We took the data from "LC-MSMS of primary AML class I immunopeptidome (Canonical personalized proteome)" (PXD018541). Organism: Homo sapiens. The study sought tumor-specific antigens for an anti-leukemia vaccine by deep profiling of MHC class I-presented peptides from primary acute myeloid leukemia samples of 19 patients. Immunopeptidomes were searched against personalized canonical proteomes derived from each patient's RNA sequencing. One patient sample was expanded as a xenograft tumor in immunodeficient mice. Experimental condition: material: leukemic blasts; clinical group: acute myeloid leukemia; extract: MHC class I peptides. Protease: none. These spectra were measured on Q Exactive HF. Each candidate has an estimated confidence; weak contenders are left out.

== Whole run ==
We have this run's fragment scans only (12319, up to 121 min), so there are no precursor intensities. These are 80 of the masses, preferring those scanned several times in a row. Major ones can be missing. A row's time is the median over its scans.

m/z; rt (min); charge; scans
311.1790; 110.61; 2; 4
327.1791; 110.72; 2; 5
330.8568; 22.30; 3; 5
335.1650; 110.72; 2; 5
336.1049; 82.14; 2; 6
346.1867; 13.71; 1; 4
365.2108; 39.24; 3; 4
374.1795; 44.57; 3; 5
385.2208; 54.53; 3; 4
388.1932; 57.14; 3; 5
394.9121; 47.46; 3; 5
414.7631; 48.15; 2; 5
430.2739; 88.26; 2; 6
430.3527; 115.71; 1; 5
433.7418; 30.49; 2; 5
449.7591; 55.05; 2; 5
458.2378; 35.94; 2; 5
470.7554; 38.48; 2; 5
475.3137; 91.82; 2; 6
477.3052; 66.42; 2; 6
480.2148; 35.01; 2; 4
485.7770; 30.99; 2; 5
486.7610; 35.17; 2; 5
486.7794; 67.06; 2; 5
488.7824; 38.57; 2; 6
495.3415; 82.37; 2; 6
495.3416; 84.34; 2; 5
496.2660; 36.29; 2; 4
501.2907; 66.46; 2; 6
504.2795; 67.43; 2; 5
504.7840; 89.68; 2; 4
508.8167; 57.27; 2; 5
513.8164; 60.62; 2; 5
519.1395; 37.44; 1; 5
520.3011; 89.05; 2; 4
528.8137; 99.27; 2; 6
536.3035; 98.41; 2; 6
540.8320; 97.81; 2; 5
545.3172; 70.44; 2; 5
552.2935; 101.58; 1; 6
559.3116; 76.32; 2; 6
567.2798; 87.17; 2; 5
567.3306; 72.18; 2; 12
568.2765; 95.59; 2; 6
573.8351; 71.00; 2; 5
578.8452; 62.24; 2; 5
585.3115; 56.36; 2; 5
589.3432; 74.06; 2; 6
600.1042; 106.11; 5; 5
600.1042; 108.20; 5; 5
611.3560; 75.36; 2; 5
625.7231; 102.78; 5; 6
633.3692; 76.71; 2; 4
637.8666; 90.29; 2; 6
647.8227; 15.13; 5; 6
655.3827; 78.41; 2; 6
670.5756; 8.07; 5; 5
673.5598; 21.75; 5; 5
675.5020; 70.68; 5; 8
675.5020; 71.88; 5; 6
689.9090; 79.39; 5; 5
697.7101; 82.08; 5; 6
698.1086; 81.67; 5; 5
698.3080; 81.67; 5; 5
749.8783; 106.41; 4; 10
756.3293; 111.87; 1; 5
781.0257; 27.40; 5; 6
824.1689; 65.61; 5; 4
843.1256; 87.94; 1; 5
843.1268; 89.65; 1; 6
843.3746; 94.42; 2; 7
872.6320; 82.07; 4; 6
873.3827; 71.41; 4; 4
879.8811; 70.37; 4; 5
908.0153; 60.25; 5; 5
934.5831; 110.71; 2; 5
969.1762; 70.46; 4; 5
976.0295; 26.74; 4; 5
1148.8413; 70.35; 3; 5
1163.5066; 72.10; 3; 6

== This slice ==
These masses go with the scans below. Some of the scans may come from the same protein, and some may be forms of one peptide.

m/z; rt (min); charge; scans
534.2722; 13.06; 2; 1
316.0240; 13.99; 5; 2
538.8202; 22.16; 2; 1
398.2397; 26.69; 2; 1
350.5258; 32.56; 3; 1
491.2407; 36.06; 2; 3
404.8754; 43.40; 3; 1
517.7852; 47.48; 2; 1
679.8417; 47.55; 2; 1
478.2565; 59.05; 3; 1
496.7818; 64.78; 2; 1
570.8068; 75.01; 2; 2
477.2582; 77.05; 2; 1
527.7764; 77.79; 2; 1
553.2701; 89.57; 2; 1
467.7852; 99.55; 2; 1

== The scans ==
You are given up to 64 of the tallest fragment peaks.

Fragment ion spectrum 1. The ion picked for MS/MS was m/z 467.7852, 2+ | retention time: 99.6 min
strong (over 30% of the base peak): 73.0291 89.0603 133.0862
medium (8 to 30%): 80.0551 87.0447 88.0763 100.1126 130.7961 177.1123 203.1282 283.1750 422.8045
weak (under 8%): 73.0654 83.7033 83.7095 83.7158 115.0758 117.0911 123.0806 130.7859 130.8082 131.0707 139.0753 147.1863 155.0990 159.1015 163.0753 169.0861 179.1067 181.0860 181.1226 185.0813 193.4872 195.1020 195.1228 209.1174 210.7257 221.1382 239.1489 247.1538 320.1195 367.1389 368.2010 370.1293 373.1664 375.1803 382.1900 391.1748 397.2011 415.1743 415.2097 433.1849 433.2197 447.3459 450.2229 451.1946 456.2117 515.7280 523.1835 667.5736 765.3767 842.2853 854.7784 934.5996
Top hit: not identified

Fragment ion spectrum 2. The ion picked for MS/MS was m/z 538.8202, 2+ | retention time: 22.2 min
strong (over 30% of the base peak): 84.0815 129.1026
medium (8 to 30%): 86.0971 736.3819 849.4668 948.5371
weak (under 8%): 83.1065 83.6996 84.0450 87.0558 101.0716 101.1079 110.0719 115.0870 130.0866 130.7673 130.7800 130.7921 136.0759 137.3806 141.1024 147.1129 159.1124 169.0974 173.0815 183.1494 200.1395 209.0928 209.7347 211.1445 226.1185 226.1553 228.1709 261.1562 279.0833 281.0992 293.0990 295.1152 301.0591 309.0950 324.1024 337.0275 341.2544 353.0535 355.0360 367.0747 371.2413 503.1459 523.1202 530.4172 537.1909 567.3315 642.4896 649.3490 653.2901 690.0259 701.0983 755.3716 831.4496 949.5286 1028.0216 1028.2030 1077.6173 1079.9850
Top hit: KVISSNTSLK
Confidence in the match: fairly high
Protein: Structural maintenance of chromosomes protein 5 (SMC5, Q8IY18)
Fragment matches: 84.0815 = imm(K-NH3), 86.0971 = imm(L/I), 87.0558 = imm(N), 101.1079 = a1, 129.1026 = y1-H2O, 130.0866 = y1-NH3, 147.1129 = y1, 211.1445 = b2-NH3, 228.1709 = b2, 341.2544 = b3, 649.3490 = y6, 736.3819 = y7, 831.4496 = y8-H2O, 849.4668 = y8, 948.5371 = y9

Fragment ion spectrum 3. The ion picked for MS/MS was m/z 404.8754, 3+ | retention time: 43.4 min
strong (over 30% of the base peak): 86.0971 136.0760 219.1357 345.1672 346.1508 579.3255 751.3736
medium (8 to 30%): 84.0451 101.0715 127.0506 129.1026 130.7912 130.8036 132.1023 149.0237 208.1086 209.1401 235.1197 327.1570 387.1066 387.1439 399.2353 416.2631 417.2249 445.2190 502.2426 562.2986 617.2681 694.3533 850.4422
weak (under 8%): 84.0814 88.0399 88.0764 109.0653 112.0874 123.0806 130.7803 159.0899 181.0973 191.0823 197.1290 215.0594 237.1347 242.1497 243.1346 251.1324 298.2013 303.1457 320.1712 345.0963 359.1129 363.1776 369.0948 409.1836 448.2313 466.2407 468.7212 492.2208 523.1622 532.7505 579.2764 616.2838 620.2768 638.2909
Top hit: QPHVGDYRQL
Confidence in the match: high
Protein: Proteasome activator complex subunit 1 (PSME1, Q06323)
Fragment matches: 84.0451 = imm(Q-NH3), 86.0971 = imm(L/I), 88.0399 = imm(D), 101.0715 = a1, 112.0874 = imm(R-NH3), 132.1023 = y1, 136.0760 = imm(Y), 208.1086 = b2-H2O, 209.1401 = internal HV-CO, 235.1197 = internal PH, 237.1347 = internal HV, 242.1497 = y2-H2O, 243.1346 = y2-NH3, 251.1324 = b5-H2O++, 320.1712 = internal YR, 345.1672 = b3-H2O, 346.1508 = b3-NH3, 363.1776 = b3, 399.2353 = y3-NH3, 409.1836 = internal HVGD, 416.2631 = y3, 445.2190 = b4-NH3, 448.2313 = internal YRQ, 468.7212 = b8-NH3++, 492.2208 = internal GDYR, 502.2426 = b5-NH3, 532.7505 = b9-NH3++, 562.2986 = y4-NH3, 579.3255 = y4, 616.2838 = b6-H2O, 617.2681 = b6-NH3, 694.3533 = y5, 751.3736 = y6, 850.4422 = y7

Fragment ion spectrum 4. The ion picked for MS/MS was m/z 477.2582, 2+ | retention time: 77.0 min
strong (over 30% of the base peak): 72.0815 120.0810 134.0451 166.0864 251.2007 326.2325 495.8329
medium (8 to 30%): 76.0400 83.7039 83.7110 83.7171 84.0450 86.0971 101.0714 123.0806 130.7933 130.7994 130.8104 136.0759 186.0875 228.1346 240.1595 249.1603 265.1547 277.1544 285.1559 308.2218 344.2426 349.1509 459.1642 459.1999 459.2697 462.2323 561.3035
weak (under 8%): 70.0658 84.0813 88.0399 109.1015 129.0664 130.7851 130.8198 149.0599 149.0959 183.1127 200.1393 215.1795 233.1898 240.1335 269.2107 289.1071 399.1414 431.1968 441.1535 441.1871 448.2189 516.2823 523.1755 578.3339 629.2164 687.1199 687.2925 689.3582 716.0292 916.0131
Top hit: LYGQVQVF
Confidence in the match: high
Protein: Polynucleotide 5'-hydroxyl-kinase NOL9 (NOL9, Q5SY16)
Fragment matches: 72.0815 = imm(V), 84.0450 = imm(Q-NH3), 86.0971 = imm(L/I), 101.0714 = imm(Q), 120.0810 = imm(F), 136.0759 = imm(Y), 166.0864 = y1, 186.0875 = internal GQ, 200.1393 = internal QV-CO, 228.1346 = internal QV, 249.1603 = a2, 265.1547 = y2, 277.1544 = b2, 285.1559 = internal GQV, 349.1509 = internal YGQ, 448.2189 = internal YGQV, 462.2323 = b4, 561.3035 = b5, 689.3582 = b6

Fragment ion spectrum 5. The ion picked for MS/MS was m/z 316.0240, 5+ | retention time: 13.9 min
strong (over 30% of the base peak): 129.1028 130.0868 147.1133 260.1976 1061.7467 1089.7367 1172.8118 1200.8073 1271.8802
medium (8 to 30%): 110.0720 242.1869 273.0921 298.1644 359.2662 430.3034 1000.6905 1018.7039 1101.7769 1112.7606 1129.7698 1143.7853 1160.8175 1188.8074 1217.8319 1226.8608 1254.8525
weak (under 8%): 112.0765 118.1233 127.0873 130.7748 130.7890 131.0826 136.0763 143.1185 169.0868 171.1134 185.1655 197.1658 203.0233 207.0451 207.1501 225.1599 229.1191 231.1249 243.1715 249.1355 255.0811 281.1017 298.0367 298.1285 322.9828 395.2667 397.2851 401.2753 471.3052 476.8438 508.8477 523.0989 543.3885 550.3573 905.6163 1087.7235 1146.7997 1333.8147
Top hit: KHKRKKVKLAVLK
Confidence in the match: high
Protein: Ubiquitin-ribosomal protein eS31 fusion protein (RPS27A, P62979)
Fragment matches: 110.0720 = imm(H), 129.1028 = y1-H2O, 130.0868 = y1-NH3, 147.1133 = y1, 242.1869 = y2-H2O, 243.1715 = y2-NH3, 249.1355 = b2-NH3, 260.1976 = y2, 359.2662 = y3, 395.2667 = b6-NH3++, 397.2851 = internal LAVL, 430.3034 = y4, 508.8477 = b8-NH3++, 543.3885 = y5, 550.3573 = b4, 905.6163 = b7, 1129.7698 = b9-NH3, 1146.7997 = b9, 1200.8073 = b10-NH3, 1217.8319 = b10

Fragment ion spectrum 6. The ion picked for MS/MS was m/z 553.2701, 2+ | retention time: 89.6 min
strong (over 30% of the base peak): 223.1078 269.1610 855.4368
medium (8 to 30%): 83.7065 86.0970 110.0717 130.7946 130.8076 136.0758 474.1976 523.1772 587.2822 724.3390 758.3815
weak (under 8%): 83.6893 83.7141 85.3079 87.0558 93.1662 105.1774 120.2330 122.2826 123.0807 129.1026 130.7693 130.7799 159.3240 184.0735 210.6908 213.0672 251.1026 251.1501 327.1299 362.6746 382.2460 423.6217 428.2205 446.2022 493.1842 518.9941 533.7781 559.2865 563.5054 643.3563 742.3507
Top hit: SYPDNFLHI
Confidence in the match: high
Protein: Autophagy protein 5 (ATG5, Q9H1Y0)
Fragment matches: 86.0970 = imm(L/I), 87.0558 = imm(N), 110.0717 = imm(H), 136.0758 = imm(Y), 223.1078 = a2, 251.1026 = b2, 251.1501 = y2-H2O, 269.1610 = y2, 327.1299 = internal PDN, 382.2460 = y3, 428.2205 = y7++, 474.1976 = internal PDNF, 587.2822 = internal PDNFL, 643.3563 = y5, 724.3390 = internal PDNFLH, 758.3815 = y6, 855.4368 = y7

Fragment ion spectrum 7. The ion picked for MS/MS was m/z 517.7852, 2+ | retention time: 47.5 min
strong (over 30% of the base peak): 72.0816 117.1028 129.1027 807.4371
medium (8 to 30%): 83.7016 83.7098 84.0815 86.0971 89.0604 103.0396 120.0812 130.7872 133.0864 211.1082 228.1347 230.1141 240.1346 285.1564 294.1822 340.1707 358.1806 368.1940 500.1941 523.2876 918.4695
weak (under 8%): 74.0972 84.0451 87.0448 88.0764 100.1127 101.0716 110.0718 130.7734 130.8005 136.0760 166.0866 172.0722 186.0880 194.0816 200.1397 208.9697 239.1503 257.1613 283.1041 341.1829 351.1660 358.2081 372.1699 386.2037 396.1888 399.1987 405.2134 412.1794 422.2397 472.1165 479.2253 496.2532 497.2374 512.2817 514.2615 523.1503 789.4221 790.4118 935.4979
Top hit: VQGNITQKF
Confidence in the match: high
Protein: Vacuolar protein sorting-associated protein 41 homolog (VPS41, P49754)
Fragment matches: 72.0816 = imm(V), 84.0451 = imm(Q-NH3), 84.0815 = imm(K-NH3), 86.0971 = imm(L/I), 101.0716 = imm(Q), 120.0812 = imm(F), 166.0866 = y1, 172.0722 = internal GN, 186.0880 = internal QG, 200.1397 = a2, 211.1082 = b2-NH3, 228.1347 = b2, 230.1141 = internal TQ, 257.1613 = a3, 285.1564 = b3, 294.1822 = y2, 358.2081 = internal TQK, 386.2037 = internal GNIT, 399.1987 = b4, 405.2134 = y3-NH3, 422.2397 = y3, 512.2817 = b5, 523.2876 = y4, 789.4221 = y7-H2O, 790.4118 = y7-NH3, 807.4371 = y7, 918.4695 = y8-NH3, 935.4979 = y8

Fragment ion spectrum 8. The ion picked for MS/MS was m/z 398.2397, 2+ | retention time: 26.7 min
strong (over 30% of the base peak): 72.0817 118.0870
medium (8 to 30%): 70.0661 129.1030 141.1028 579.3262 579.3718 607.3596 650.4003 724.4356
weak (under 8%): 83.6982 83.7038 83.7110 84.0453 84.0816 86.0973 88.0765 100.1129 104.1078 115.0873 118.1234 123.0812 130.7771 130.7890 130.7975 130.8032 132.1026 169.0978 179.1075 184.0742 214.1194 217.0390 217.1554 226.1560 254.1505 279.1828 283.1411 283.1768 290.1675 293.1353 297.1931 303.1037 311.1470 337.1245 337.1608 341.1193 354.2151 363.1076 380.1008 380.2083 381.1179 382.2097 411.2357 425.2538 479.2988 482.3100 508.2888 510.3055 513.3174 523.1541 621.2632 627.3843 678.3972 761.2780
Top hit: APKAGPGVV
Confidence in the match: high
Protein: Microtubule-associated protein RP/EB family member 1 (MAPRE1, Q15691)
Fragment matches: 70.0661 = imm(P), 72.0817 = imm(V), 84.0816 = imm(K-NH3), 118.0870 = y1, 141.1028 = a2, 169.0978 = b2, 217.1554 = y2, 226.1560 = internal PK, 254.1505 = internal PGV, 279.1828 = b3-H2O, 283.1411 = internal AGPG, 290.1675 = b7++, 297.1931 = b3, 354.2151 = internal PKAG, 425.2538 = b5, 508.2888 = internal PKAGPG, 579.3262 = b7, 627.3843 = y7, 650.4003 = a8, 678.3972 = b8, 724.4356 = y8

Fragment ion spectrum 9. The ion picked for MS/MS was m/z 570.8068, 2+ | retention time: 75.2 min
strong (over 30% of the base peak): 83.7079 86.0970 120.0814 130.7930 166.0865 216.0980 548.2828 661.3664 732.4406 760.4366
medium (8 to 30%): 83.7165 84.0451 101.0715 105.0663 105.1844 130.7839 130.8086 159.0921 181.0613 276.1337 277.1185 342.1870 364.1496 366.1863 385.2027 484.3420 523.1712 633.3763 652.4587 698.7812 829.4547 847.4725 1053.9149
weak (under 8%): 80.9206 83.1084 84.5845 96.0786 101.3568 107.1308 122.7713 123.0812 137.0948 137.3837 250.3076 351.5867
Top hit: RYVEIVSQF
Confidence in the match: high
Protein: Vacuolar protein sorting-associated protein 41 homolog (VPS41, P49754)
Fragment matches: 84.0451 = imm(E-H2O), 86.0970 = imm(L/I), 101.0715 = imm(Q), 120.0814 = imm(F), 166.0865 = y1, 216.0980 = internal SQ, 276.1337 = y2-H2O, 277.1185 = y2-NH3, 364.1496 = y3-NH3, 548.2828 = b4, 633.3763 = a5, 661.3664 = b5, 732.4406 = a6, 760.4366 = b6, 829.4547 = b7-H2O, 847.4725 = b7

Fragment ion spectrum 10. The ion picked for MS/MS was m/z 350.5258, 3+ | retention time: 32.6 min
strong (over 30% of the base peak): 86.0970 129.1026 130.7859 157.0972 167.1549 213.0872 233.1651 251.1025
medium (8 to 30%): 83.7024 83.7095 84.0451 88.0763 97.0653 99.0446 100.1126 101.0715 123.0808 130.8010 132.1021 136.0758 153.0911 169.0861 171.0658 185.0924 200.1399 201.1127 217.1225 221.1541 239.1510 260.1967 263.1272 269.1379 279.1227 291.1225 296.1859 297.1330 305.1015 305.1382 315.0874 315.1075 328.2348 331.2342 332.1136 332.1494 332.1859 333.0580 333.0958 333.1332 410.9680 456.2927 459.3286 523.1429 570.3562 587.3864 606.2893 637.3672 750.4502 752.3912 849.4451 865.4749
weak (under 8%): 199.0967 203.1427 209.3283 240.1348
Top hit: SPDYQKAKL
Confidence in the match: high
Protein: Membrane-spanning 4-domains subfamily A member 3 (MS4A3, Q96HJ5)
Fragment matches: 84.0451 = imm(Q-NH3), 86.0970 = imm(L/I), 101.0715 = imm(Q), 132.1021 = y1, 136.0758 = imm(Y), 157.0972 = a2, 185.0924 = b2, 260.1967 = y2, 328.2348 = internal KAK, 331.2342 = y3, 456.2927 = internal QKAK, 459.3286 = y4, 570.3562 = y5-NH3, 587.3864 = y5, 750.4502 = y6, 865.4749 = y7

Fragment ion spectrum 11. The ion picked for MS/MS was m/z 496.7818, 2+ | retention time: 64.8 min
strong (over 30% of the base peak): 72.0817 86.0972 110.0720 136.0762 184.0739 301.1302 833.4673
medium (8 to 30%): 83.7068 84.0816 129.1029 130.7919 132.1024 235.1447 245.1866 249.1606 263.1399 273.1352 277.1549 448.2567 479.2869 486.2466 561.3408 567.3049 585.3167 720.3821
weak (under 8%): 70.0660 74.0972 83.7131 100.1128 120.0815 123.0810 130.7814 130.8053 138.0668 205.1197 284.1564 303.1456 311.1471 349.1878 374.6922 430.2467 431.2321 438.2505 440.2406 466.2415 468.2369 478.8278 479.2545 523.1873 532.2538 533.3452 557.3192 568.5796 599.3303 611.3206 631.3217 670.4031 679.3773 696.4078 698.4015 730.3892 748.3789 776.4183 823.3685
Top hit: HYGKVYLL
Confidence in the match: high
Protein: Vacuolar protein sorting-associated protein 41 homolog (VPS41, P49754)
Fragment matches: 72.0817 = imm(V), 84.0816 = imm(K-NH3), 86.0972 = imm(L/I), 110.0720 = imm(H), 132.1024 = y1, 136.0762 = imm(Y), 235.1447 = internal VY-CO, 245.1866 = y2, 249.1606 = internal YL-CO, 263.1399 = internal VY, 273.1352 = a2, 277.1549 = internal YL, 284.1564 = b5-H2O++, 301.1302 = b2, 349.1878 = internal YGK, 374.6922 = b6++, 431.2321 = b7++, 448.2567 = internal YGKV, 468.2369 = b4-H2O, 486.2466 = b4, 557.3192 = a5, 567.3049 = b5-H2O, 585.3167 = b5, 720.3821 = a6, 748.3789 = b6

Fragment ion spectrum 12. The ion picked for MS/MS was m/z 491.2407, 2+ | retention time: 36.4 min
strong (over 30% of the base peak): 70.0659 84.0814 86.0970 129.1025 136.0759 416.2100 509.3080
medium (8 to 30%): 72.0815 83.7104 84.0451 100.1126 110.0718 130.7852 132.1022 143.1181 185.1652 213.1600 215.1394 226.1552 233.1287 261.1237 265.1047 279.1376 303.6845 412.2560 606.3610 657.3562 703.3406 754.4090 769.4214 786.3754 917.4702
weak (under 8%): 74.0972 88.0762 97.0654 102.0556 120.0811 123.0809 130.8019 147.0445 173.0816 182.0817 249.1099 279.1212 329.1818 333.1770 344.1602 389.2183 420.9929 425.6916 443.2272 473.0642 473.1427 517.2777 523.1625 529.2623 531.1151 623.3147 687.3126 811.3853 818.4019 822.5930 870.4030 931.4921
Top hit: YPKGAGEM[Oxidation]L
Confidence in the match: high
Protein: Anaphase-promoting complex subunit 16 (ANAPC16, Q96DE5)
Fragment matches: 70.0659 = imm(P), 84.0451 = imm(E-H2O), 84.0814 = imm(K-NH3), 86.0970 = imm(L/I), 102.0556 = imm(E), 132.1022 = y1, 136.0759 = imm(Y), 215.1394 = y2-CH4SO, 233.1287 = a2, 261.1237 = b2, 279.1376 = y2, 389.2183 = b3, 425.6916 = b8++, 517.2777 = b5, 529.2623 = y6-CH4SO, 657.3562 = y7-CH4SO, 703.3406 = b7, 754.4090 = y8-CH4SO, 786.3754 = b8-CH4SO, 818.4019 = y8

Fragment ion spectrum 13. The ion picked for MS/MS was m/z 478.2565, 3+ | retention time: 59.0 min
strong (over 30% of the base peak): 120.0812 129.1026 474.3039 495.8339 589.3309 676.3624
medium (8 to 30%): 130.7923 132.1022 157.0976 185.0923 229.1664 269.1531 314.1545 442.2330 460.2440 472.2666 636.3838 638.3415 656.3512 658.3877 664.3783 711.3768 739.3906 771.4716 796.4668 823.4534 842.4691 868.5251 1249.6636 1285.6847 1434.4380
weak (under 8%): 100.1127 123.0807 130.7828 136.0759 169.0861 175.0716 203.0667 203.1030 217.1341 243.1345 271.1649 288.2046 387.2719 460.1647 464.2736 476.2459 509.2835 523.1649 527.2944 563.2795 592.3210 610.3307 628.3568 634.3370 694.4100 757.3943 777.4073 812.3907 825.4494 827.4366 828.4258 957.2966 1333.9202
Top hit: TFQVLSTFMFVL
Confidence in the match: fairly high
Protein: Monocarboxylate transporter 8 (SLC16A2, P36021)
Fragment matches: 120.0812 = imm(F), 132.1022 = y1, 476.2459 = b4, 509.2835 = y4, 589.3309 = b5, 656.3512 = y5, 676.3624 = b6, 739.3906 = y6-H2O, 757.3943 = y6, 777.4073 = b7

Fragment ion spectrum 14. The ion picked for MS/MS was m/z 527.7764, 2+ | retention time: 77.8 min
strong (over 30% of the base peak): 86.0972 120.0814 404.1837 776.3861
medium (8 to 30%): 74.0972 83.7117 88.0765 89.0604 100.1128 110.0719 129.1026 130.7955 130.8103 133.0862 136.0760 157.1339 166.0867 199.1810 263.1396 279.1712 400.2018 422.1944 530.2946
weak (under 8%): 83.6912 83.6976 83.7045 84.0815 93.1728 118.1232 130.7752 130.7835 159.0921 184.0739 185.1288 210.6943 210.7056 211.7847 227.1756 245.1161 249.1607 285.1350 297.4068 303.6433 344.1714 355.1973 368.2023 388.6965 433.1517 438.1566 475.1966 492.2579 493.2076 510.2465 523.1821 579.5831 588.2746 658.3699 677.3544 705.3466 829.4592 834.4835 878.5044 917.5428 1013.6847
Top hit: HFHPSVALF
Confidence in the match: high
Protein: CCAAT/enhancer-binding protein zeta (CEBPZ, Q03701)
Fragment matches: 86.0972 = imm(L/I), 110.0719 = imm(H), 120.0814 = imm(F), 157.1339 = internal AL-CO, 166.0867 = y1, 185.1288 = internal AL, 279.1712 = y2, 285.1350 = b2, 303.6433 = b5++, 344.1714 = b6-H2O++, 355.1973 = internal PSVA, 388.6965 = b7++, 404.1837 = b3-H2O, 422.1944 = b3, 588.2746 = b5-H2O, 677.3544 = a6, 705.3466 = b6, 776.3861 = b7

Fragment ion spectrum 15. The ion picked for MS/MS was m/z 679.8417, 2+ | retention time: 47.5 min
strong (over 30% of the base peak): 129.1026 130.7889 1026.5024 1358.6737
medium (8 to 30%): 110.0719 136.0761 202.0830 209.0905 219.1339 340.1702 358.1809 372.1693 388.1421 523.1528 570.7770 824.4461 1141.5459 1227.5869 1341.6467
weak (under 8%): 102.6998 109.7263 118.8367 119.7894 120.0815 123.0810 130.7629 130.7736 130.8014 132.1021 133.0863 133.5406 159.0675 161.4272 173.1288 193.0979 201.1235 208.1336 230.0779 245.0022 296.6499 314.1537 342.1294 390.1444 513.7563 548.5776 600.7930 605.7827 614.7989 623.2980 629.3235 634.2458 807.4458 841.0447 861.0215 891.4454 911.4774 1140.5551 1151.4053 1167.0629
Top hit: [Gln->pyro-Glu]-QPMKRTVSDNSL
Confidence in the match: high
Protein: Formin-binding protein 1 (FNBP1, Q96RU3)
Fragment matches: 132.1021 = y1, 201.1235 = y2-H2O, 209.0905 = b2, 219.1339 = y2, 513.7563 = b9++, 570.7770 = b10++, 605.7827 = b11-NH3++, 824.4461 = b7, 891.4454 = y8, 911.4774 = b8, 1026.5024 = b9, 1140.5551 = b10, 1227.5869 = b11, 1358.6737 = precursor

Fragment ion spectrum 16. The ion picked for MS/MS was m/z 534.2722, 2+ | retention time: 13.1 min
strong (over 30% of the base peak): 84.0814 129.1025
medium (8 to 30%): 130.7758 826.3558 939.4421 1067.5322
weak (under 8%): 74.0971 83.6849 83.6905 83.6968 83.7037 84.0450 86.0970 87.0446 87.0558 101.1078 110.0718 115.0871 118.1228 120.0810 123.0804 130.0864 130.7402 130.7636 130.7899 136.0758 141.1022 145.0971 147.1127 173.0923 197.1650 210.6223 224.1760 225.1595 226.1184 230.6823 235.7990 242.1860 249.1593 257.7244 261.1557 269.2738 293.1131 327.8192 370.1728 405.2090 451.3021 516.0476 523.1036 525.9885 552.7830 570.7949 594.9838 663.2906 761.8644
Top hit: KLYEEGSNK
Confidence in the match: high
Protein: Proteasome subunit alpha type-3 (PSMA3, P25788)
Fragment matches: 84.0450 = imm(E-H2O), 84.0814 = imm(K-NH3), 86.0970 = imm(L/I), 87.0558 = imm(N), 101.1078 = a1, 129.1025 = y1-H2O, 130.0864 = y1-NH3, 136.0758 = imm(Y), 147.1127 = y1, 224.1760 = b2-H2O, 225.1595 = b2-NH3, 242.1860 = b2, 261.1557 = y2, 405.2090 = y4, 663.2906 = y6, 826.3558 = y7, 939.4421 = y8, 1067.5322 = precursor

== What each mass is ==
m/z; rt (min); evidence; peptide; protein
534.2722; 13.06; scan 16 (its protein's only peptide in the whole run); KLYEEGSNK; PSMA3 (rests on one peptide)
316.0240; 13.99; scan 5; KHKRKKVKLAVLK; RPS27A
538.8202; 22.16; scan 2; KVISSNTSLK; SMC5
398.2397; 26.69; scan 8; APKAGPGVV; MAPRE1
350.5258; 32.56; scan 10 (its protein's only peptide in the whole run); SPDYQKAKL; MS4A3 (rests on one peptide)
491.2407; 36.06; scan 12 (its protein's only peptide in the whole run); YPKGAGEM[Oxidation]L; ANAPC16 (rests on one peptide)
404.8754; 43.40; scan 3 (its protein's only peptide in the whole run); QPHVGDYRQL; PSME1 (rests on one peptide)
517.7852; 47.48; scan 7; VQGNITQKF; VPS41
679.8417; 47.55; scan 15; [Gln->pyro-Glu]-QPMKRTVSDNSL; FNBP1
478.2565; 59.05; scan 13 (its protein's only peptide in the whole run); TFQVLSTFMFVL; SLC16A2 (rests on one peptide)
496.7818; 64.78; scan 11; HYGKVYLL; VPS41
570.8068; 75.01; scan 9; RYVEIVSQF; VPS41
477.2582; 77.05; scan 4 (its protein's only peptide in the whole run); LYGQVQVF; NOL9 (rests on one peptide)
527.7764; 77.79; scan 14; HFHPSVALF; CEBPZ
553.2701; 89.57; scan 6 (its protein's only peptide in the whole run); SYPDNFLHI; ATG5 (rests on one peptide)
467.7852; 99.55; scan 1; not assigned; -

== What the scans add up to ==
- Scans 7, 9 and 11: 3 peptides of Vacuolar protein sorting-associated protein 41 homolog (VPS41, P49754). These scans cover residues 63-70, 72-80 and 257-265 of its 854 residues.